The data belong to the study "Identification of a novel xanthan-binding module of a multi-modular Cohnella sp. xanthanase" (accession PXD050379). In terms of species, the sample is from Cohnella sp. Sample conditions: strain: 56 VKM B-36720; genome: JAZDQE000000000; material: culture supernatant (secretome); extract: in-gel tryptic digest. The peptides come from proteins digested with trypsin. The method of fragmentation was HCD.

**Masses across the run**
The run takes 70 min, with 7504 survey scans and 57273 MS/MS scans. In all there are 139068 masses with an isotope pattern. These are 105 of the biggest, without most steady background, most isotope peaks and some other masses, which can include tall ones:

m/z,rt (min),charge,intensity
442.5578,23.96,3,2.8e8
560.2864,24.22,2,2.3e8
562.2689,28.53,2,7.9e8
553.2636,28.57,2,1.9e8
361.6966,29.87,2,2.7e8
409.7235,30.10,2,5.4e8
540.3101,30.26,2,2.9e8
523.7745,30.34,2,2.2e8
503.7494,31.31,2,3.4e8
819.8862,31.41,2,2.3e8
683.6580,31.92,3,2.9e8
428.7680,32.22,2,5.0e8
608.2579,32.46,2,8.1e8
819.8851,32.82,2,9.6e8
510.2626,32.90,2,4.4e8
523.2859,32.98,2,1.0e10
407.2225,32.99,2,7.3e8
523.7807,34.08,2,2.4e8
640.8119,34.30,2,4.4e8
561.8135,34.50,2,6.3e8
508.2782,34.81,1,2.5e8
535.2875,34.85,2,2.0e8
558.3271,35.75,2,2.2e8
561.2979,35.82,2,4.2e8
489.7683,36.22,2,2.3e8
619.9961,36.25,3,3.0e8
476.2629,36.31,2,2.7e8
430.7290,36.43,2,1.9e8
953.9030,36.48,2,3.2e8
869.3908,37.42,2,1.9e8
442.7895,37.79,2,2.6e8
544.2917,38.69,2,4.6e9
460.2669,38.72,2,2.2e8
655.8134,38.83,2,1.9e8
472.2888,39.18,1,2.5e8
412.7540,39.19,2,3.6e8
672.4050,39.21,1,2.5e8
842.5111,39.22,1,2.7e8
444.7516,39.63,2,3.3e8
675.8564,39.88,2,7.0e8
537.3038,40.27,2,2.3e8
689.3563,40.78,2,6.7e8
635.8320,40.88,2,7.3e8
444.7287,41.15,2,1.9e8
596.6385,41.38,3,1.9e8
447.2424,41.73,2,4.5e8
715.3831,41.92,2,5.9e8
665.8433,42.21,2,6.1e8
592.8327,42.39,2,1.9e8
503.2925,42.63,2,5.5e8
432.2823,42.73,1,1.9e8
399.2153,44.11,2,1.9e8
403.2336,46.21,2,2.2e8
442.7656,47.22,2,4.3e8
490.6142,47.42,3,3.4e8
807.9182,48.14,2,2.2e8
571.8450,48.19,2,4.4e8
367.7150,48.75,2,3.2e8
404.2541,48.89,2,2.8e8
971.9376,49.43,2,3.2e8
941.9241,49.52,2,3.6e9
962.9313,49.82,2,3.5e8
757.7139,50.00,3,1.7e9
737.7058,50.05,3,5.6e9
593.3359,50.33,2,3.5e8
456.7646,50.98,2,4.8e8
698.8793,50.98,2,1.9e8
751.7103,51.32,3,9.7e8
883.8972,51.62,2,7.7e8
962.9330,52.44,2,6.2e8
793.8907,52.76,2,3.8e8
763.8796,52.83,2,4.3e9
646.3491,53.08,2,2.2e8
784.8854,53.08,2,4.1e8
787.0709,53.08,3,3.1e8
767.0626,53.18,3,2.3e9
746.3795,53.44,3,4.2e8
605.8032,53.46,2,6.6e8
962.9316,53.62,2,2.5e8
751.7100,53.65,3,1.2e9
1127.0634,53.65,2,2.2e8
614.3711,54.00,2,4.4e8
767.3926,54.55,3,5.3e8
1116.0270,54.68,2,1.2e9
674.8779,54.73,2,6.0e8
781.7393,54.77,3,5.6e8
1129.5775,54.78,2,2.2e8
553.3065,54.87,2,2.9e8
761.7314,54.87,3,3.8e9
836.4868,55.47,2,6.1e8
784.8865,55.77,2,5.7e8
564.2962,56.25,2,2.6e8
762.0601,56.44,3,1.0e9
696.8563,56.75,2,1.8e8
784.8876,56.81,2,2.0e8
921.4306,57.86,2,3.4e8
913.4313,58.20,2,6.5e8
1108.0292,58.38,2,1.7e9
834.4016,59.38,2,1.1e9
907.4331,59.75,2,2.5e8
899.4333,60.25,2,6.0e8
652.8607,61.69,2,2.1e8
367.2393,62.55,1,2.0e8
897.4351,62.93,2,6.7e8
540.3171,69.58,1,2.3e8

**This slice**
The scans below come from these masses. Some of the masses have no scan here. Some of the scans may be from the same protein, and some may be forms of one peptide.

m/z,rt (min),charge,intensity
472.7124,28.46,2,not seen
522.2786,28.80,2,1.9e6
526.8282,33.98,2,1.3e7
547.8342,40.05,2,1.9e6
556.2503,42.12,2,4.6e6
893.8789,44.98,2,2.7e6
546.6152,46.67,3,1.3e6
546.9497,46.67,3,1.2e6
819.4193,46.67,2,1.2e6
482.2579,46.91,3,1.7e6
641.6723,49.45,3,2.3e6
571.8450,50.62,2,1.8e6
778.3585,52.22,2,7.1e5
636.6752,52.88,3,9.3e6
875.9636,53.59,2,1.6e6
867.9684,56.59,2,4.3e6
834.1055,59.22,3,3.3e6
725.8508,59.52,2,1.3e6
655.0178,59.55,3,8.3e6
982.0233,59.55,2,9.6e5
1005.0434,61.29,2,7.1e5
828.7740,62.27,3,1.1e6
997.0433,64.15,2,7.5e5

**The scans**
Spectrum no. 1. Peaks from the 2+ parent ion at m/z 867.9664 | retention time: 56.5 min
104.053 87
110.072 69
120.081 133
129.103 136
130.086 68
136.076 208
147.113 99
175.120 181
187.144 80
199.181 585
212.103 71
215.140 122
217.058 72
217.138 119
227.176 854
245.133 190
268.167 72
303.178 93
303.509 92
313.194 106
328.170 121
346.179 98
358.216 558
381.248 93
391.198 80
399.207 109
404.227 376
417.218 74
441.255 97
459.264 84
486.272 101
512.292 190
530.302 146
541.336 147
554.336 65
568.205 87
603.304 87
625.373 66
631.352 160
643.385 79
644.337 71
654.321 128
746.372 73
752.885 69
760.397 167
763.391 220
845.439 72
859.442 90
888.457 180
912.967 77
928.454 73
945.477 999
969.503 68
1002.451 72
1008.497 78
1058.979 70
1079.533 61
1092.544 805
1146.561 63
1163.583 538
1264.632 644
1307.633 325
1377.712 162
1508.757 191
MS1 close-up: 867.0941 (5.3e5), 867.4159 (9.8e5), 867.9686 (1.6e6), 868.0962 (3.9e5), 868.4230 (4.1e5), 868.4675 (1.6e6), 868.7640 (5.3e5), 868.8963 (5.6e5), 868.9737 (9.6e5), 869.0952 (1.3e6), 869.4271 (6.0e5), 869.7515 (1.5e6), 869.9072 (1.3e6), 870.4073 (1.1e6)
Best candidate: IIMLTAFGQENITQR - confident, 99%
Protein: Stage 0 sporulation protein A homolog (spo0A, A0ABT6TEV6, Cohnella hashimotonis)
Peak identities:
175.12: y1
303.18: y2
404.23: y3
631.35: y5
760.40: y6
888.46: y7
945.48: y8
1092.54: y9
1163.58: y10
1264.63: y11
1377.71: y12
1508.76: y13
227.18: b2
358.22: b3
643.39: b6
928.45: y8-NH3
1146.56: y10-NH3
746.37: y13-NH3²⁺
554.34: b5-H2O
625.37: b6-H2O
199.18: a2
187.14: internal LT-CO
215.14: internal LT
217.14: internal IM-CO
245.13: internal IM
328.17: internal MLT-H2O
346.18: internal MLT
417.22: internal MLTA
459.26: internal IMLT
104.05: imm M
120.08: imm F

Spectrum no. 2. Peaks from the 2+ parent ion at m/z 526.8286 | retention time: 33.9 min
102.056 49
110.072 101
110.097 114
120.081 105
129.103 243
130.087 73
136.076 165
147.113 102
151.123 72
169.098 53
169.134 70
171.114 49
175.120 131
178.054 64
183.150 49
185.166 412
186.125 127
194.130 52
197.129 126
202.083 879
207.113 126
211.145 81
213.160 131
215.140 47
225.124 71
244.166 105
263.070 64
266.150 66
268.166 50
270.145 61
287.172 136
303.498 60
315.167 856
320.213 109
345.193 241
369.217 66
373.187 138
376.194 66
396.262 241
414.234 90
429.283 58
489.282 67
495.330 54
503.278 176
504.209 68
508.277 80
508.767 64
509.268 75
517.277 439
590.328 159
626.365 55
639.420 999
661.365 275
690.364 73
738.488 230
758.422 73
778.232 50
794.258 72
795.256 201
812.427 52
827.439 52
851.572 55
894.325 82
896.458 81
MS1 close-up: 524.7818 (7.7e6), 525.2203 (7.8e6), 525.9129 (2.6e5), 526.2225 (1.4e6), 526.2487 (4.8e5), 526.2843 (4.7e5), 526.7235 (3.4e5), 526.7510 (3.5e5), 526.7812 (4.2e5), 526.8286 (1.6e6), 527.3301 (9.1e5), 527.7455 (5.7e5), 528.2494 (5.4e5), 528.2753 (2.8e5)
Best candidate: SNIVPIGKPK - confident, 99%
Protein: Stage 0 sporulation protein A homolog (spo0A, A0ABT6TEV6, Cohnella hashimotonis)
Peak identities:
147.11: y1
244.17: y2
429.28: y4
639.42: y6
320.21: y6²⁺
738.49: y7
851.57: y8
202.08: b2
315.17: b3
414.23: b4
129.10: y1-H2O
130.09: y1-NH3
287.17: a3
268.17: internal PIG
396.26: internal PIGK

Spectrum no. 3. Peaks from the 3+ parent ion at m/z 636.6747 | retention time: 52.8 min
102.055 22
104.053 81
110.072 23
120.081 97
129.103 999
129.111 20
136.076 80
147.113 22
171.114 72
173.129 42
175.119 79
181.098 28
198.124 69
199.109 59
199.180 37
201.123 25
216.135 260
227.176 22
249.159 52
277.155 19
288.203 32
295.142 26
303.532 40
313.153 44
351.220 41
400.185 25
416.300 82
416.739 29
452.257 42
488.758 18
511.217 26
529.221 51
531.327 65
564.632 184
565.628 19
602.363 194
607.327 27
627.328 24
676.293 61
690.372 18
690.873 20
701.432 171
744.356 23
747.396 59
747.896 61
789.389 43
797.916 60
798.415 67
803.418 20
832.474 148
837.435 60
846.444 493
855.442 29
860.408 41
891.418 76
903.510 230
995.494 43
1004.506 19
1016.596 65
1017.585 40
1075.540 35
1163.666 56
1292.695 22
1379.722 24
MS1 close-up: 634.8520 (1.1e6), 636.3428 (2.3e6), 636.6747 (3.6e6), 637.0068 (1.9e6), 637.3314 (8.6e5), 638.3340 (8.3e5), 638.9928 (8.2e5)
Best candidate: SKPTNSEFIAMVADKLR via the M+1 peak - confident, 99%
Protein: Stage 0 sporulation protein A homolog (spo0A, A0ABT6TEV6, Cohnella hashimotonis)
Peak identities:
175.12: y1
288.20: y2
416.30: y3
531.33: y4
602.36: y5
701.43: y6
351.22: y6²⁺
832.47: y7
416.74: y7²⁺
903.51: y8
452.26: y8²⁺
1016.60: y9
1163.67: y10
1292.70: y11
1379.72: y12
690.37: y12²⁺
747.40: y13²⁺
797.92: y14²⁺
846.44: y15²⁺
564.63: y15³⁺
607.33: y16³⁺
216.14: b2
744.36: b7
891.42: b8
1004.51: b9
1075.54: b10
837.44: y15-H2O²⁺
198.12: b2-H2O
199.11: b2-NH3
171.11: internal VA
295.14: internal PTN-H2O
313.15: internal PTN
400.19: internal PTNS
676.29: internal PTNSEF
102.06: imm E
104.05: imm M
120.08: imm F
690.87: y12²⁺+i
747.90: y13²⁺+i
798.42: y14²⁺+i

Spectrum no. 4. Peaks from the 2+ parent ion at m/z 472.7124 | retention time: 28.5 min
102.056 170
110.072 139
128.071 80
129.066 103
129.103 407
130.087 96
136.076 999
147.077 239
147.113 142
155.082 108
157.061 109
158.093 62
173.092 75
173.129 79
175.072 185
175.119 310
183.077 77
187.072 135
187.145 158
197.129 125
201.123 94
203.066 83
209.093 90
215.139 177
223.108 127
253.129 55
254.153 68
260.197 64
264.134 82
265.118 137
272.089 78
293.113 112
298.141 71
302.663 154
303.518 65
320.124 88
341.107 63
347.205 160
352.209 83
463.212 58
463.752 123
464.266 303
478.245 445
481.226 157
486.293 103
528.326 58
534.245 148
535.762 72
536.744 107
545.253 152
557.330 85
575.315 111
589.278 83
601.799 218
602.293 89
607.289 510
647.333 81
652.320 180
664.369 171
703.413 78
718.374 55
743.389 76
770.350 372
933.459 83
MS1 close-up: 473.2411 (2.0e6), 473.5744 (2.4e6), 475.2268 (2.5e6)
Best candidate: SSYEMTAR - confident, 99%
Protein: Extracellular solute-binding protein (KB449_16175, A0ABT6TIH9, Cohnella hashimotonis)
Peak identities:
175.12: y1
347.21: y3
478.25: y4
607.29: y5
770.35: y6
175.07: b2
158.09: y1-NH3
589.28: y5-H2O
157.06: b2-H2O
320.12: b3-H2O
147.08: a2
102.06: imm E
136.08: imm Y

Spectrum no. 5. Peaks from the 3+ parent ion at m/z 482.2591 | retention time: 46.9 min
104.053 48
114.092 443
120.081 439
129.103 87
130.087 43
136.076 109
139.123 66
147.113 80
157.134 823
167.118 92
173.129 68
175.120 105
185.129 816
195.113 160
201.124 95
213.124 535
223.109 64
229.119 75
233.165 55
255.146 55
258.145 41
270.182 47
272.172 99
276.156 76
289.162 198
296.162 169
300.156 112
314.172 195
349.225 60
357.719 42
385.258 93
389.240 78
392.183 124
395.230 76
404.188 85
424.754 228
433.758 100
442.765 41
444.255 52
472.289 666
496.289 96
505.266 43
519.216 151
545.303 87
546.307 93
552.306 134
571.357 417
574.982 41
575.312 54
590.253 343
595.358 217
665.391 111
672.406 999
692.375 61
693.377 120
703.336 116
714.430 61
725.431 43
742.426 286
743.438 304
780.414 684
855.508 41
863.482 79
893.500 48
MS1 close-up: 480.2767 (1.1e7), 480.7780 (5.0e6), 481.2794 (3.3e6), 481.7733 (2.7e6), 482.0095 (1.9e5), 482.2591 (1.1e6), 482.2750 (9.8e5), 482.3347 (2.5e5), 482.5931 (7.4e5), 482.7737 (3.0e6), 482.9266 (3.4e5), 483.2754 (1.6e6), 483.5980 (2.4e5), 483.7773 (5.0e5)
Best candidate: PRIEVFLADDNR - confident, 99%
Protein: Stage 0 sporulation protein A homolog (spo0A, A0ABT6TEV6, Cohnella hashimotonis)
Peak identities:
175.12: y1
289.16: y2
404.19: y3
519.22: y4
590.25: y5
703.34: y6
496.29: b4
595.36: b5
742.43: b6
855.51: b7
714.43: a6
120.08: imm F

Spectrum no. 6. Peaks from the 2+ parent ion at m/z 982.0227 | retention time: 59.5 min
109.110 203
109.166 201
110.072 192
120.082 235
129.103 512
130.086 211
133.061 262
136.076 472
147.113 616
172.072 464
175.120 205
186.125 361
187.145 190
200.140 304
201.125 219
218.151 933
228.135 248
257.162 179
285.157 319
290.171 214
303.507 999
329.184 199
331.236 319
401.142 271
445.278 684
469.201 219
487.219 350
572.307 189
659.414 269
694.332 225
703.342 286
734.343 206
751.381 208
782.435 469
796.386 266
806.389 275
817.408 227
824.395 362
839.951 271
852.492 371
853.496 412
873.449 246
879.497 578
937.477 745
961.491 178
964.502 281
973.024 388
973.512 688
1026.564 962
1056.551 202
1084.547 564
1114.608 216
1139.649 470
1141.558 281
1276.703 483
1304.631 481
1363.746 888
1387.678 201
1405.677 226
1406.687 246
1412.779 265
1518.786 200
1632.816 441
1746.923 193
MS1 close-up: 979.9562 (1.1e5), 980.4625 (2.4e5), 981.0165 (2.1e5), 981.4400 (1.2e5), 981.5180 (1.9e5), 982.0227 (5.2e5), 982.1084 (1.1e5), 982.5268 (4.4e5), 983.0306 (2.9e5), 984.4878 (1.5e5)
Best candidate: GNIDSISHLFGYTINIAK - confident, 99%
Protein: Stage 0 sporulation protein A homolog (spo0A, A0ABT6TEV6, Cohnella hashimotonis)
Peak identities:
147.11: y1
218.15: y2
331.24: y3
445.28: y4
659.41: y6
879.50: y8
1026.56: y9
1139.65: y10
1276.70: y11
1363.75: y12
782.44: y14²⁺
839.95: y15²⁺
172.07: b2
285.16: b3
487.22: b5
824.40: b8
937.48: b9
1084.55: b10
1141.56: b11
1304.63: b12
1405.68: b13
703.34: b13²⁺
1518.79: b14
1632.82: b15
873.45: b16²⁺
129.10: y1-H2O
130.09: y1-NH3
200.14: y2-H2O
201.13: y2-NH3
469.20: b5-H2O
806.39: b8-H2O
1387.68: b13-H2O
694.33: b13-H2O²⁺
751.38: b14-NH3²⁺
257.16: a3
1056.55: a10
973.02: prec-H2O²⁺
973.51: prec-NH3²⁺
228.14: internal NI
329.18: internal TIN
110.07: imm H
120.08: imm F
136.08: imm Y
1406.69: b13+i

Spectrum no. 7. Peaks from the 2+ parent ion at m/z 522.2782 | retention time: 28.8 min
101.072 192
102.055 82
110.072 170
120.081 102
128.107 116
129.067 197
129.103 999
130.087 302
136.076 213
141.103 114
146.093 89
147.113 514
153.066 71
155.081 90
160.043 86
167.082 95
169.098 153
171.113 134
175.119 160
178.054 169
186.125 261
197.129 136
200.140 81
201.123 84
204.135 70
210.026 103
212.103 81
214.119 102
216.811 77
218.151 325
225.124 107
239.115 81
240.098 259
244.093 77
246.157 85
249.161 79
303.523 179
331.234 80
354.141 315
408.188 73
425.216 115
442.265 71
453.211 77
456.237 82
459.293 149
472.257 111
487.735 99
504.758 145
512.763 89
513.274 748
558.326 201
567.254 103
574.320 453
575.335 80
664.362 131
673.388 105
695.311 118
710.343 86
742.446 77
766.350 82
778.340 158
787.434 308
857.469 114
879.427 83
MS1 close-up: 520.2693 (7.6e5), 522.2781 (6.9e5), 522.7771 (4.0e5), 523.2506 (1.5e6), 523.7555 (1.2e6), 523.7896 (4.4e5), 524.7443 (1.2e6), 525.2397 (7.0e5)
Best candidate: QQNVDQLAK - confident, 99%
Protein: Extracellular solute-binding protein (KB449_16175, A0ABT6TIH9, Cohnella hashimotonis)
Peak identities:
147.11: y1
218.15: y2
331.23: y3
459.29: y4
574.32: y5
673.39: y6
787.43: y7
129.10: y1-H2O
130.09: y1-NH3
200.14: y2-H2O
201.12: y2-NH3
442.27: y4-NH3
239.12: b2-H2O
240.10: b2-NH3
354.14: b3-NH3
453.21: b4-NH3
567.25: b5-H2O
695.31: b6-H2O
879.43: b8-H2O
101.07: a1
513.27: prec-H2O²⁺
186.13: internal NV-CO
214.12: internal NV
244.09: internal DQ

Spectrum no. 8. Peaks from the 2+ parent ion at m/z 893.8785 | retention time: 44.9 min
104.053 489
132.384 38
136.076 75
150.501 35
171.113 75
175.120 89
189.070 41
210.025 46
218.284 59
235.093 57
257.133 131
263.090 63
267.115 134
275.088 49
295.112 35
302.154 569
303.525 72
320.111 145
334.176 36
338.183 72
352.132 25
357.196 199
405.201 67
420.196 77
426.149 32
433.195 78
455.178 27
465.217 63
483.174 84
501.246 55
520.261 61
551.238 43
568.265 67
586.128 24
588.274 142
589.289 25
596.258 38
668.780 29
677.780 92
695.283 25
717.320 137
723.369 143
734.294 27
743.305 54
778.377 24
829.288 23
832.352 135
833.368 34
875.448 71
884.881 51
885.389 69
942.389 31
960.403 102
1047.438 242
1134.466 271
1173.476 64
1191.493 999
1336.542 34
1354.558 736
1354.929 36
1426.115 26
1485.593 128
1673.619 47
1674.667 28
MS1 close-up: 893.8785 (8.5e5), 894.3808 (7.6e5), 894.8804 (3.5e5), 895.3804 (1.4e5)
Best candidate: IGMMYGSSQDESYYR - confident, 99%
Protein: Extracellular solute-binding protein (KB449_16175, A0ABT6TIH9, Cohnella hashimotonis)
Peak identities:
175.12: y1
338.18: y2
501.25: y3
588.27: y4
717.32: y5
832.35: y6
960.40: y7
1047.44: y8
1134.47: y9
1191.49: y10
1354.56: y11
677.78: y11²⁺
1485.59: y12
743.31: y12²⁺
171.11: b2
302.15: b3
433.20: b4
596.26: b5
942.39: y7-H2O
1173.48: y10-H2O
1336.54: y11-H2O
668.78: y11-H2O²⁺
734.29: y12-H2O²⁺
405.20: a4
568.27: a5
884.88: prec-H2O²⁺
189.07: internal GM
235.09: internal MM-CO
263.09: internal MM
267.12: internal MY-CO
295.11: internal MY
320.11: internal GMM
352.13: internal MYG
426.15: internal MMY
483.17: internal GMMY
104.05: imm M
136.08: imm Y
885.39: prec-H2O²⁺+i

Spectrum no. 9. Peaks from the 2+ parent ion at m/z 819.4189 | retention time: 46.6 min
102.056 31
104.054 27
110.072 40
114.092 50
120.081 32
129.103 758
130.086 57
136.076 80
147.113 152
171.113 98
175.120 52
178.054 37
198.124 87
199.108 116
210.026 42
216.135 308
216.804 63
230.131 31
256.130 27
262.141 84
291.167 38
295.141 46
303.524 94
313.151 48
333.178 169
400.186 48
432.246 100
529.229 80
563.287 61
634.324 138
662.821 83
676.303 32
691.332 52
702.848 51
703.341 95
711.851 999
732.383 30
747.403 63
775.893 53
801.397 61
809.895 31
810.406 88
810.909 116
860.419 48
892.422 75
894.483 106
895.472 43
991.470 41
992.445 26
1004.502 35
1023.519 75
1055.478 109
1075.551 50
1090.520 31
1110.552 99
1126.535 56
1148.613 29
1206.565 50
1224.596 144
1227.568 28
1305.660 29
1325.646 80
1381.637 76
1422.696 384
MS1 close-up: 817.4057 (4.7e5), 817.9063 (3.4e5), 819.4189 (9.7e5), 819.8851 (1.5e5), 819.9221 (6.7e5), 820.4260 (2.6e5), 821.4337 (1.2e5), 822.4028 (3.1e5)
Best candidate: SKPTNSEFIAMVADK - confident, 99%
Protein: Stage 0 sporulation protein A homolog (spo0A, A0ABT6TEV6, Cohnella hashimotonis)
Peak identities:
147.11: y1
262.14: y2
333.18: y3
432.25: y4
563.29: y5
634.32: y6
747.40: y7
894.48: y8
1023.52: y9
1110.55: y10
1224.60: y11
1325.65: y12
1422.70: y13
711.85: y13²⁺
775.89: y14²⁺
216.14: b2
1004.50: b9
1075.55: b10
1305.66: b12
129.10: y1-H2O
130.09: y1-NH3
702.85: y13-H2O²⁺
703.34: y13-NH3²⁺
198.12: b2-H2O
199.11: b2-NH3
810.41: prec-H2O²⁺
810.91: prec-NH3²⁺
171.11: internal VA
295.14: internal PTN-H2O
313.15: internal PTN
400.19: internal PTNS
529.23: internal PTNSE
102.06: imm E
104.05: imm M
120.08: imm F

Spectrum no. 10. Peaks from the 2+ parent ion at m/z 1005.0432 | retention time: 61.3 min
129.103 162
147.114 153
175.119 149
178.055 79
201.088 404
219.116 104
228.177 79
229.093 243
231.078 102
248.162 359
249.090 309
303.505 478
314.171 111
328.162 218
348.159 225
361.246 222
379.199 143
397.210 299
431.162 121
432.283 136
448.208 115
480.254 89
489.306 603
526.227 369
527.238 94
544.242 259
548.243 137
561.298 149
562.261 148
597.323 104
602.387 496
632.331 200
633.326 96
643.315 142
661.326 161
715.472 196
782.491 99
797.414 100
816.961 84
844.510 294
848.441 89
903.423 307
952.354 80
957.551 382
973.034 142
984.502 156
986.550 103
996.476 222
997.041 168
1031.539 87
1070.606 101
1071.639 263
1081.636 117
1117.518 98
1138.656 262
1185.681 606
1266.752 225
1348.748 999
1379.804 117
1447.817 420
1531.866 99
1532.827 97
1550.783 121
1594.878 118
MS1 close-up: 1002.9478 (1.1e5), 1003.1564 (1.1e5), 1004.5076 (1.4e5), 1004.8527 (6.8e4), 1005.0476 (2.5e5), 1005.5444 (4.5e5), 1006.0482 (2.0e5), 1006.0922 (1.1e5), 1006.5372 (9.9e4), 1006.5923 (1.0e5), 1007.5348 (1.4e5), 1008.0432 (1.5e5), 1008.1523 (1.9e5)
Best candidate: EAITM[+15.9949]VYNNIEILGAITK - confident, 99%
Protein: Stage 0 sporulation protein A homolog (spo0A, A0ABT6TEV6, Cohnella hashimotonis)
Peak identities:
147.11: y1
248.16: y2
361.25: y3
432.28: y4
489.31: y5
602.39: y6
715.47: y7
844.51: y8
1071.64: y10
1185.68: y11
1348.75: y12
1447.82: y13
1594.88: y14
848.44: y15²⁺
201.09: b2
314.17: b3
562.26: b5
661.33: b6
129.10: y1-H2O
397.21: b4-H2O
544.24: b5-H2O
597.32: b6-CH4SO
643.32: b6-H2O
633.33: a6
973.03: prec-CH4SO²⁺
229.09: internal NN
231.08: internal TM[+15.9949]-H2O
249.09: internal TM[+15.9949]
348.16: internal TM[+15.9949]V

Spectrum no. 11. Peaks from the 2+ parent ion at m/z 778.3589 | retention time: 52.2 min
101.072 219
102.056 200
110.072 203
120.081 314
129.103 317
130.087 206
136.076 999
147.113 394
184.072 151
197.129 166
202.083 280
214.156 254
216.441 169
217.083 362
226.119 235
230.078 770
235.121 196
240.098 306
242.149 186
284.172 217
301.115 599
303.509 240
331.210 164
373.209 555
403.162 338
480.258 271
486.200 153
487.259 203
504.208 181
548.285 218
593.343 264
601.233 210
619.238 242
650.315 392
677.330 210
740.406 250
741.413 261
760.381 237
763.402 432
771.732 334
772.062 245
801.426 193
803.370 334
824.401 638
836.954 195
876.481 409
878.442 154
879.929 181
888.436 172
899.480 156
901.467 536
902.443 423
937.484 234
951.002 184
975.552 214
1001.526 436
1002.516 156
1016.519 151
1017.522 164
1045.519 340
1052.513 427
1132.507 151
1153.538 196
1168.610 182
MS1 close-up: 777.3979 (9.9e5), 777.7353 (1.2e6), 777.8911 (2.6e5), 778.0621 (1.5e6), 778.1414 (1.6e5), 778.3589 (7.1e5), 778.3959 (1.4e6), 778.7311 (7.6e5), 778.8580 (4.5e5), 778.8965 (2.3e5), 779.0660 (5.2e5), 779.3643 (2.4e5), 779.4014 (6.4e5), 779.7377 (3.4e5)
Best candidate: [-17.0265]-QQYTDLFEYTHK - confident, 99%
Protein: Extracellular solute-binding protein (KB449_16175, A0ABT6TIH9, Cohnella hashimotonis)
Peak identities:
147.11: y1
284.17: y2
548.29: y4
677.33: y5
824.40: y6
937.48: y7
1052.51: y8
1153.54: y9
240.10: b2
403.16: b3
504.21: b4
619.24: b5
129.10: y1-H2O
130.09: y1-NH3
486.20: b4-H2O
601.23: b5-H2O
101.07: imm Q
102.06: imm E
110.07: imm H
120.08: imm F
136.08: imm Y

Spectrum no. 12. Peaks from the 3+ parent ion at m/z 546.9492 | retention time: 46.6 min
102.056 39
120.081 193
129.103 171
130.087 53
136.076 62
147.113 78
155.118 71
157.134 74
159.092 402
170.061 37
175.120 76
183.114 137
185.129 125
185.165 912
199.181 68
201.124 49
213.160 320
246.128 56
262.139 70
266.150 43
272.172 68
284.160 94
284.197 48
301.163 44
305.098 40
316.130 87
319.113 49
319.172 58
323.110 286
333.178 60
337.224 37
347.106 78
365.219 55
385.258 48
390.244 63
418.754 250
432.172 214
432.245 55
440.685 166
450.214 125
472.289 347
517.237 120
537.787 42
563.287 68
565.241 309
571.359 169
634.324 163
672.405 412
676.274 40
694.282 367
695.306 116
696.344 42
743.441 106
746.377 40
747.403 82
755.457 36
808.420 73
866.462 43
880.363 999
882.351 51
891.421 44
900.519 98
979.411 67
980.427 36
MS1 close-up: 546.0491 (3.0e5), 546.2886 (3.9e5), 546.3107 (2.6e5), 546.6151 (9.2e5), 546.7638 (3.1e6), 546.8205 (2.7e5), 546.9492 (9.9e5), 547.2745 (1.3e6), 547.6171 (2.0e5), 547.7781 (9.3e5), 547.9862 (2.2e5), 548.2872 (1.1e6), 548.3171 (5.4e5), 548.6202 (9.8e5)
Best candidate: SKPTNSEFIAMVADK via the M+1 peak - fairly confident, 90%
Protein: Stage 0 sporulation protein A homolog (spo0A, A0ABT6TEV6, Cohnella hashimotonis)
Peak identities:
147.11: y1
262.14: y2
333.18: y3
432.25: y4
563.29: y5
634.32: y6
747.40: y7
891.42: b8
129.10: y1-H2O
130.09: y1-NH3
102.06: imm E
120.08: imm F

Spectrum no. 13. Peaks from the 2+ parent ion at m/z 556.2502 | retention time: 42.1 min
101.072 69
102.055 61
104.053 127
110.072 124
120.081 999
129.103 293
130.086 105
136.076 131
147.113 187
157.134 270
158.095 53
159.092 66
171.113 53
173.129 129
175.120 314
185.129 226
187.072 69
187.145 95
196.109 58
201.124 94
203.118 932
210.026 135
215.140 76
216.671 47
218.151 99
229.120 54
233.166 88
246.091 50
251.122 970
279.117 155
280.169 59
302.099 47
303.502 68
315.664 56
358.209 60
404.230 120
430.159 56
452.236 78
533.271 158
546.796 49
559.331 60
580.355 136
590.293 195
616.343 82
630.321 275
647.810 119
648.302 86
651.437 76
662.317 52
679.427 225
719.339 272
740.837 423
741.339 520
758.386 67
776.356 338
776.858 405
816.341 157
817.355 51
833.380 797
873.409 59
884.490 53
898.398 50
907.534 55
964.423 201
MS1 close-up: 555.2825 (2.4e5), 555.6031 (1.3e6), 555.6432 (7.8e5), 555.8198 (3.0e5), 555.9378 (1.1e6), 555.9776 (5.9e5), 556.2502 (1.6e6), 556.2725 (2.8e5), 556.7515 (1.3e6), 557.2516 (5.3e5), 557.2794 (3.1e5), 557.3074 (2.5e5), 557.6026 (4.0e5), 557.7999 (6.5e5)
Best candidate: unidentified

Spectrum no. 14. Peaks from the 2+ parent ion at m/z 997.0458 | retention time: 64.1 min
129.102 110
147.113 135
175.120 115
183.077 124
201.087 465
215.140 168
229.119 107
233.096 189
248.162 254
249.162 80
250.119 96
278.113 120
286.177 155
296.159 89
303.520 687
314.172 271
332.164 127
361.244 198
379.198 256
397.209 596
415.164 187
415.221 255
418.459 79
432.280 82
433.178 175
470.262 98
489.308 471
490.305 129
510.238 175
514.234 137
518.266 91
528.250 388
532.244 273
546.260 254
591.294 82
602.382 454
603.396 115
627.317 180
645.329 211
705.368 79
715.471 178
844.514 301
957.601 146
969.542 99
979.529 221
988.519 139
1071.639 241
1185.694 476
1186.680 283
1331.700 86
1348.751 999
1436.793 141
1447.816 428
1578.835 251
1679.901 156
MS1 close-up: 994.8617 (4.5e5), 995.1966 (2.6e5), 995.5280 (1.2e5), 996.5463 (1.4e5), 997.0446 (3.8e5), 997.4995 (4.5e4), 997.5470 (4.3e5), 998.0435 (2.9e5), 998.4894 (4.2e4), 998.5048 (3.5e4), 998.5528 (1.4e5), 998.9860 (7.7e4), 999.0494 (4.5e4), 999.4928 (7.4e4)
Relative to scan 10, the neutral mass is about 15.99 Da lighter. Recurring here: scan 10's y5, y6, y7, y8, y10, y11, y12 and y13. Shifted by that mass: scan 10's b5 to 546.26, b6 to 645.33.
Best candidate: EAITMVYNNIEILGAITK - confident, 99%
Protein: Stage 0 sporulation protein A homolog (spo0A, A0ABT6TEV6, Cohnella hashimotonis)
Peak identities:
147.11: y1
248.16: y2
361.24: y3
432.28: y4
489.31: y5
602.38: y6
715.47: y7
844.51: y8
957.60: y9
1071.64: y10
1185.69: y11
1348.75: y12
1447.82: y13
1679.90: y15
201.09: b2
314.17: b3
415.22: b4
546.26: b5
645.33: b6
129.10: y1-H2O
183.08: b2-H2O
296.16: b3-H2O
397.21: b4-H2O
528.25: b5-H2O
627.32: b6-H2O
286.18: a3
518.27: a5
988.52: prec-NH3²⁺
215.14: internal IT
233.10: internal TM
250.12: internal YN-CO
278.11: internal YN
332.16: internal TMV
470.26: internal NIEI

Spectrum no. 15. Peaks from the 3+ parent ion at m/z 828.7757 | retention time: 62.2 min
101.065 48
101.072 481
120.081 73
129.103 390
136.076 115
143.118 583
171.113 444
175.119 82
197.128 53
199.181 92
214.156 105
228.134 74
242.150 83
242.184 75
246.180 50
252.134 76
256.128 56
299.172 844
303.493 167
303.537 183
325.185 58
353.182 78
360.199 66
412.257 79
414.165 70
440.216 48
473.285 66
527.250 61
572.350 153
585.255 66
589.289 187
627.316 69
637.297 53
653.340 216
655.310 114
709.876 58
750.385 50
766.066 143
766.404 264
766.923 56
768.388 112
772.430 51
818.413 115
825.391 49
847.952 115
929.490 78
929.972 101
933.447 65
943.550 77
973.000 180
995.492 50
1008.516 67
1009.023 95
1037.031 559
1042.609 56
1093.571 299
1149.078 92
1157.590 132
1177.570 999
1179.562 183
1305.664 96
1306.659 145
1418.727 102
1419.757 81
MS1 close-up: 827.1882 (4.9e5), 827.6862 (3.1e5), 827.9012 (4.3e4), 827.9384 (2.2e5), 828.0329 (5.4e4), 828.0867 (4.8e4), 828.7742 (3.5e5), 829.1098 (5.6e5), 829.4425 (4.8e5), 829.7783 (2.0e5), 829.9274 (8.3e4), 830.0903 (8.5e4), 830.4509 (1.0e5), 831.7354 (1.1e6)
Best candidate: AVQLGASYYILKPFDMDVLANR - confident, 99%
Protein: Stage 0 sporulation protein A homolog (spo0A, A0ABT6TEV6, Cohnella hashimotonis)
Peak identities:
175.12: y1
360.20: y3
473.29: y4
572.35: y5
818.41: y7
933.45: y8
1177.57: y10
589.29: y10²⁺
1305.66: y11
653.34: y11²⁺
709.88: y12²⁺
847.95: y14²⁺
929.49: y15²⁺
973.00: y16²⁺
1008.52: y17²⁺
1037.03: y18²⁺
1093.57: y19²⁺
1157.59: y20²⁺
171.11: b2
299.17: b3
412.26: b4
1149.08: y20-NH3²⁺
143.12: a2
214.16: internal QL-CO
228.13: internal VQ
242.15: internal QL
414.17: internal SYY
440.22: internal YYI
527.25: internal SYYI
101.07: imm Q
120.08: imm F
136.08: imm Y
1009.02: y17²⁺+i
1306.66: y11+i

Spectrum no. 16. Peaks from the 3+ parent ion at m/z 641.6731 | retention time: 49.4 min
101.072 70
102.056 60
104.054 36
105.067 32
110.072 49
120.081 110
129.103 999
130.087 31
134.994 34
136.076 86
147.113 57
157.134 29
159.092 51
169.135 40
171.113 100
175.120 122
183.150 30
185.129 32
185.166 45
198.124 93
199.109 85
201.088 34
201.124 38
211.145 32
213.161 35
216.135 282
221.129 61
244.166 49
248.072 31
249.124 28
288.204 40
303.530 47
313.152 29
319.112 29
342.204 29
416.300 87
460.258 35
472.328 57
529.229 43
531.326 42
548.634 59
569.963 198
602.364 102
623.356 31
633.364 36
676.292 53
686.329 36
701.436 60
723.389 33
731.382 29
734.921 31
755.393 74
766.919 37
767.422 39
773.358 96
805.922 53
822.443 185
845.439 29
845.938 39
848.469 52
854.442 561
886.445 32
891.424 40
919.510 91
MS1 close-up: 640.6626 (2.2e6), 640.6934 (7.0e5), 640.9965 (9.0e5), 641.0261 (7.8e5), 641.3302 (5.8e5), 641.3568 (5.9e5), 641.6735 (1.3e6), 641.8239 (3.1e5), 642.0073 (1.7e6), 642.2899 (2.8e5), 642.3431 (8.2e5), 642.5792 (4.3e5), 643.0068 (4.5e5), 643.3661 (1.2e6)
Against scan 9, this peptide measures about 285.17 Da heavier. Shared peaks include scan 9's b2. Shifted by that mass, divided by the ion's charge: that scan's y5 to 848.47 (y7 here), y6 to 919.51 (y8 here), y13²⁺ to 854.44 (y15²⁺ here).
Best candidate: SKPTNSEFIAM[+15.9949]VADKLR - confident, 99%
Protein: Stage 0 sporulation protein A homolog (spo0A, A0ABT6TEV6, Cohnella hashimotonis)
Peak identities:
175.12: y1
288.20: y2
416.30: y3
531.33: y4
602.36: y5
701.44: y6
848.47: y7
919.51: y8
460.26: y8²⁺
755.39: y13²⁺
805.92: y14²⁺
854.44: y15²⁺
569.96: y15³⁺
216.14: b2
891.42: b8
723.39: y13-CH4SO²⁺
822.44: y15-CH4SO²⁺
845.44: y15-H2O²⁺
845.94: y15-NH3²⁺
198.12: b2-H2O
199.11: b2-NH3
313.15: internal PTN
529.23: internal PTNSE
676.29: internal PTNSEF
102.06: imm E
104.05: imm M
120.08: imm F

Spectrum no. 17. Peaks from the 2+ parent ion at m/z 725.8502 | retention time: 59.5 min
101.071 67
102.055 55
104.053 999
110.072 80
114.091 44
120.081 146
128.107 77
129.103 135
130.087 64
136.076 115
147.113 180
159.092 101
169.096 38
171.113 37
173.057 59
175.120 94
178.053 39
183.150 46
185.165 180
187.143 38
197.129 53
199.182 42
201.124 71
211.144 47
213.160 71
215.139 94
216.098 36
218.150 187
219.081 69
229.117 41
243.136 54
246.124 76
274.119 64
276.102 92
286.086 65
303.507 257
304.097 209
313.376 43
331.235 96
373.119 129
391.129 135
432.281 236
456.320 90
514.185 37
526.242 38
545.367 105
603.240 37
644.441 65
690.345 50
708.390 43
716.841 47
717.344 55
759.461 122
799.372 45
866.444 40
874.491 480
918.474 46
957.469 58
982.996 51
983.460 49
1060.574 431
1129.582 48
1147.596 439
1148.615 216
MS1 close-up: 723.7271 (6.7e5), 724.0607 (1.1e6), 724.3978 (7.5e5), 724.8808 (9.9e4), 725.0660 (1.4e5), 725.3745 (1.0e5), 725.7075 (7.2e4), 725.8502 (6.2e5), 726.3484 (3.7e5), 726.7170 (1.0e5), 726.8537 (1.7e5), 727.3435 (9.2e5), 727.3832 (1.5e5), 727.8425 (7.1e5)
Best candidate: DGMSWDDVITLAK - confident, 99%
Protein: Extracellular solute-binding protein (KB449_16175, A0ABT6TIH9, Cohnella hashimotonis)
Peak identities:
147.11: y1
218.15: y2
331.24: y3
432.28: y4
545.37: y5
644.44: y6
759.46: y7
874.49: y8
1060.57: y9
1147.60: y10
173.06: b2
304.10: b3
391.13: b4
129.10: y1-H2O
130.09: y1-NH3
201.12: y2-NH3
1129.58: y10-H2O
286.09: b3-H2O
373.12: b4-H2O
276.10: a3
716.84: prec-H2O²⁺
717.34: prec-NH3²⁺
185.17: internal VI-CO
187.14: internal IT-CO
197.13: internal IT-H2O
213.16: internal VI
215.14: internal IT
219.08: internal MS
246.12: internal SW-CO
274.12: internal SW
104.05: imm M
159.09: imm W

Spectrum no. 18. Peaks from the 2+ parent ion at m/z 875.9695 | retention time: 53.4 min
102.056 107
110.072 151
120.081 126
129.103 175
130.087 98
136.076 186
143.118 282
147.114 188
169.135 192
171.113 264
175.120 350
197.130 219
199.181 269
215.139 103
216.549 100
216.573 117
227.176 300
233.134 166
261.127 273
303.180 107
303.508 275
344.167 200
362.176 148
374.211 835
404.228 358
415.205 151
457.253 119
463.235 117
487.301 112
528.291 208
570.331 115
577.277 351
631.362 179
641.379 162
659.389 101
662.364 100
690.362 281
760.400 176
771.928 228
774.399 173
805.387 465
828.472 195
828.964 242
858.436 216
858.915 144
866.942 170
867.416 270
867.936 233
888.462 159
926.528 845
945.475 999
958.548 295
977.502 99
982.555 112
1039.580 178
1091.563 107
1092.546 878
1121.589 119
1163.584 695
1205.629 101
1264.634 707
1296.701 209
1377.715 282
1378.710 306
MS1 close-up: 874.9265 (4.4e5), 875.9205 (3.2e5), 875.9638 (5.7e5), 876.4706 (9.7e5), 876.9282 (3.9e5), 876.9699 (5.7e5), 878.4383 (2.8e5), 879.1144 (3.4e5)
Relative to scan 1, the neutral mass is about 16.01 Da heavier. The peaks in common include scan 1's y5, y6, y7, y8, y9, y10, y11 and y12. Shifted by that mass: that scan's b6 to 659.39.
Best candidate: IIM[+15.9949]LTAFGQENITQR - confident, 99%
Protein: Stage 0 sporulation protein A homolog (spo0A, A0ABT6TEV6, Cohnella hashimotonis)
Peak identities:
175.12: y1
303.18: y2
404.23: y3
631.36: y5
760.40: y6
888.46: y7
945.48: y8
1092.55: y9
1163.58: y10
1264.63: y11
1377.72: y12
227.18: b2
374.21: b3
487.30: b4
659.39: b6
570.33: b5-H2O
641.38: b6-H2O
199.18: a2
197.13: internal LT-H2O
215.14: internal LT
233.13: internal IM[+15.9949]-CO
261.13: internal IM[+15.9949]
344.17: internal M[+15.9949]LT-H2O
362.18: internal M[+15.9949]LT
102.06: imm E
120.08: imm F
1378.71: y12+i

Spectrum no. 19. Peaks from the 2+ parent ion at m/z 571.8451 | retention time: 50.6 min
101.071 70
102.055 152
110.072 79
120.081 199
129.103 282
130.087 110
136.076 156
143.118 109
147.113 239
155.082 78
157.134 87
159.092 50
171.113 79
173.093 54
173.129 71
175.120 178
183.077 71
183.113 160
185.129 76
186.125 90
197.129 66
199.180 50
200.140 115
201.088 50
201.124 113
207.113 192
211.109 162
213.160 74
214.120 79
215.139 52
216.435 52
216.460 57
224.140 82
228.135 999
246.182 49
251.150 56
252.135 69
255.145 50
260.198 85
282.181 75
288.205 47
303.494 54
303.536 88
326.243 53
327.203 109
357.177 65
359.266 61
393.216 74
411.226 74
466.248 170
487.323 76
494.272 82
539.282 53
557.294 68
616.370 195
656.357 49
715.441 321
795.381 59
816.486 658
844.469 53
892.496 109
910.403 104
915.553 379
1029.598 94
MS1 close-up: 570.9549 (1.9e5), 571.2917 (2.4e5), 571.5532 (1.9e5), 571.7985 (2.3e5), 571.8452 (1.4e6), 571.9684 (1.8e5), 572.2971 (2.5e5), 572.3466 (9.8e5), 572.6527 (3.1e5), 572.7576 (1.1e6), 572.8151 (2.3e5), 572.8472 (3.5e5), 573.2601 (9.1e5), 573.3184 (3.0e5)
Best candidate: LNVTVEQVIK - confident, 99%
Protein: S-layer homology domain-containing protein (KB449_35485, A0ABT6TTV6, Cohnella hashimotonis)
Peak identities:
147.11: y1
260.20: y2
359.27: y3
487.32: y4
616.37: y5
715.44: y6
816.49: y7
915.55: y8
1029.60: y9
228.14: b2
327.20: b3
656.36: b6
129.10: y1-H2O
130.09: y1-NH3
211.11: b2-NH3
411.23: b4-NH3
200.14: a2
173.13: internal VT-CO
183.11: internal VT-H2O
186.13: internal NV-CO
201.12: internal VT
213.16: internal VI
214.12: internal NV
357.18: internal VEQ
101.07: imm Q
102.06: imm E

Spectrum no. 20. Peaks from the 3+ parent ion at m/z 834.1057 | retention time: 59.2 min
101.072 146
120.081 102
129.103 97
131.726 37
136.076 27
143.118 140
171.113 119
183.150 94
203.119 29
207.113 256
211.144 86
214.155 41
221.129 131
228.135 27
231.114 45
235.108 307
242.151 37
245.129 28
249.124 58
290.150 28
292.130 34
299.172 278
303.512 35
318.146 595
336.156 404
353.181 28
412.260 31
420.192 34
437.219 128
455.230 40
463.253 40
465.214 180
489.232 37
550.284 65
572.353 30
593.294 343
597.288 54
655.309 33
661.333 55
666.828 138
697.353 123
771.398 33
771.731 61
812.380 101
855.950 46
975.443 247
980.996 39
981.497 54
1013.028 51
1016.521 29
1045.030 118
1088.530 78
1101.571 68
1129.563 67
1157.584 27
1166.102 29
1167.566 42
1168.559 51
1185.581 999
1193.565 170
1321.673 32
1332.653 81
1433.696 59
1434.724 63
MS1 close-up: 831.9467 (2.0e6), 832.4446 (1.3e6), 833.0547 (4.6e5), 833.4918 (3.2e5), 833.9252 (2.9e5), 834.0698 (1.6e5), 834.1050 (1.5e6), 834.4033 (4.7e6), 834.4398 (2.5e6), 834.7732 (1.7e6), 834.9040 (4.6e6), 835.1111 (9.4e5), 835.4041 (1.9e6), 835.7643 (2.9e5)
Relative to scan 15, this peptide measures about 15.99 Da heavier. Recurring here: that scan's b2, b3, b4 and y5. Shifted by that mass, divided by the ion's charge: scan 15's y10 to 1193.57, y10²⁺ to 597.29, y11 to 1321.67, y11²⁺ to 661.33, y14²⁺ to 855.95.
Best candidate: AVQLGASYYILKPFDM[+15.9949]DVLANR - fairly confident, 90%
Protein: Stage 0 sporulation protein A homolog (spo0A, A0ABT6TEV6, Cohnella hashimotonis)
Peak identities:
572.35: y5
1193.57: y10
597.29: y10²⁺
1321.67: y11
661.33: y11²⁺
855.95: y14²⁺
981.00: y16²⁺
1016.52: y17²⁺
1045.03: y18²⁺
1101.57: y19²⁺
171.11: b2
299.17: b3
412.26: b4
1129.56: y10-CH4SO
1013.03: y18-CH4SO²⁺
143.12: a2
101.07: imm Q
120.08: imm F
136.08: imm Y
981.50: y16²⁺+i

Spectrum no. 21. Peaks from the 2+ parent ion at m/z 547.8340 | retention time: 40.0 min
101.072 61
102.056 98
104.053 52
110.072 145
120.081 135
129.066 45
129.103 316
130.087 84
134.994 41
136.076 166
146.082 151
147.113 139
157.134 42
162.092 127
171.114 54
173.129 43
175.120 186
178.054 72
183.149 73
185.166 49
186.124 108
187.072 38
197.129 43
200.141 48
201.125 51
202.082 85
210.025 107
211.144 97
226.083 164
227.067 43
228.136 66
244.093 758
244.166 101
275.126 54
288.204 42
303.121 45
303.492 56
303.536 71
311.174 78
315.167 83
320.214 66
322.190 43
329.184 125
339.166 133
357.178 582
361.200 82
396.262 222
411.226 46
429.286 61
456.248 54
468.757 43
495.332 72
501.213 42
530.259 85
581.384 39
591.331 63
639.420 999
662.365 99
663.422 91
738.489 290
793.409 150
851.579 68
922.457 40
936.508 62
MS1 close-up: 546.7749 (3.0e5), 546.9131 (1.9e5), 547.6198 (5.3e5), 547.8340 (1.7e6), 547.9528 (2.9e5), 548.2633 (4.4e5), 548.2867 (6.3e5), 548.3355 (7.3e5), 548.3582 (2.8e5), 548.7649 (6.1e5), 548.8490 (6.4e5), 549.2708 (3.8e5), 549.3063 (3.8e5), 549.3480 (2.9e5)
Relative to scan 2, this peptide measures about 42.01 Da heavier. The peaks in common include that scan's y1, y2, y4, y6, y6²⁺, y7 and y8. Moved by the same mass: that scan's b2 to 244.09, b3 to 357.18, b4 to 456.25.
Best candidate: [+42.0106]-SNIVPIGKPK - leaning, 70% or anything else - doubtful, 30%
Protein: Stage 0 sporulation protein A homolog (spo0A, A0ABT6TEV6, Cohnella hashimotonis), if the peptide is right
Peak identities:
147.11: y1
244.17: y2
429.29: y4
639.42: y6
320.21: y6²⁺
738.49: y7
851.58: y8
244.09: b2
357.18: b3
456.25: b4
129.10: y1-H2O
130.09: y1-NH3
226.08: b2-H2O
227.07: b2-NH3
339.17: b3-H2O
102.06: a1
329.18: a3
171.11: internal IG
183.15: internal PI-CO
186.12: internal GK
197.13: internal VP
200.14: internal NI-CO
211.14: internal PI
228.14: internal NI
396.26: internal PIGK

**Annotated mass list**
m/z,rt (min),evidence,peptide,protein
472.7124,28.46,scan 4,SSYEMTAR,Extracellular solute-binding protein (A0ABT6TIH9)
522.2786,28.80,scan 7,QQNVDQLAK,Extracellular solute-binding protein (A0ABT6TIH9)
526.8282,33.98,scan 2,SNIVPIGKPK,spo0A
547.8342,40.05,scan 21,[+42.0106]-SNIVPIGKPK (uncertain),"spo0A, if the peptide is right"
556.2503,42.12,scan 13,no label,-
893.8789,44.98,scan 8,IGMMYGSSQDESYYR,Extracellular solute-binding protein (A0ABT6TIH9)
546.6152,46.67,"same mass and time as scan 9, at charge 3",SKPTNSEFIAMVADK,spo0A
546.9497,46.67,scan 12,SKPTNSEFIAMVADK via the M+1 peak,spo0A
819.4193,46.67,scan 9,SKPTNSEFIAMVADK,spo0A
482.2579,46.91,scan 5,PRIEVFLADDNR,spo0A
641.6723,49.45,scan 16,SKPTNSEFIAM[+15.9949]VADKLR,spo0A
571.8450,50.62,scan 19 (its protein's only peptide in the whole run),LNVTVEQVIK,S-layer homology domain-containing protein (A0ABT6TTV6) (rests on one peptide)
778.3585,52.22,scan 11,[-17.0265]-QQYTDLFEYTHK,Extracellular solute-binding protein (A0ABT6TIH9)
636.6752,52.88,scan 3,SKPTNSEFIAMVADKLR via the M+1 peak,spo0A
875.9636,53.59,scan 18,IIM[+15.9949]LTAFGQENITQR,spo0A
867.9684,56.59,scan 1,IIMLTAFGQENITQR,spo0A
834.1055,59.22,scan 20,AVQLGASYYILKPFDM[+15.9949]DVLANR,spo0A
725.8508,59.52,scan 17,DGMSWDDVITLAK,Extracellular solute-binding protein (A0ABT6TIH9)
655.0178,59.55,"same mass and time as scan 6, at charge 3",GNIDSISHLFGYTINIAK,spo0A
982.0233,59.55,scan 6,GNIDSISHLFGYTINIAK,spo0A
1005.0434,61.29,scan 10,EAITM[+15.9949]VYNNIEILGAITK,spo0A
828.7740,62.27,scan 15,AVQLGASYYILKPFDMDVLANR,spo0A
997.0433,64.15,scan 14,EAITMVYNNIEILGAITK,spo0A

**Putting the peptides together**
- Scans 1, 2, 3, 5, 6, 9, 10, 12, 14, 15, 16, 18 and 20: 8 peptides of Stage 0 sporulation protein A homolog (spo0A, A0ABT6TEV6, Cohnella hashimotonis). These scans cover residues 2-13, 84-120, 149-158, 185-202 and 234-268 of its 274 residues. Scan 21 may belong here too.
- Scans 4, 7, 8, 11 and 17: 5 peptides of Extracellular solute-binding protein (KB449_16175, A0ABT6TIH9, Cohnella hashimotonis). These scans cover residues 45-71, 94-102, 195-207 and 403-410 of its 516 residues.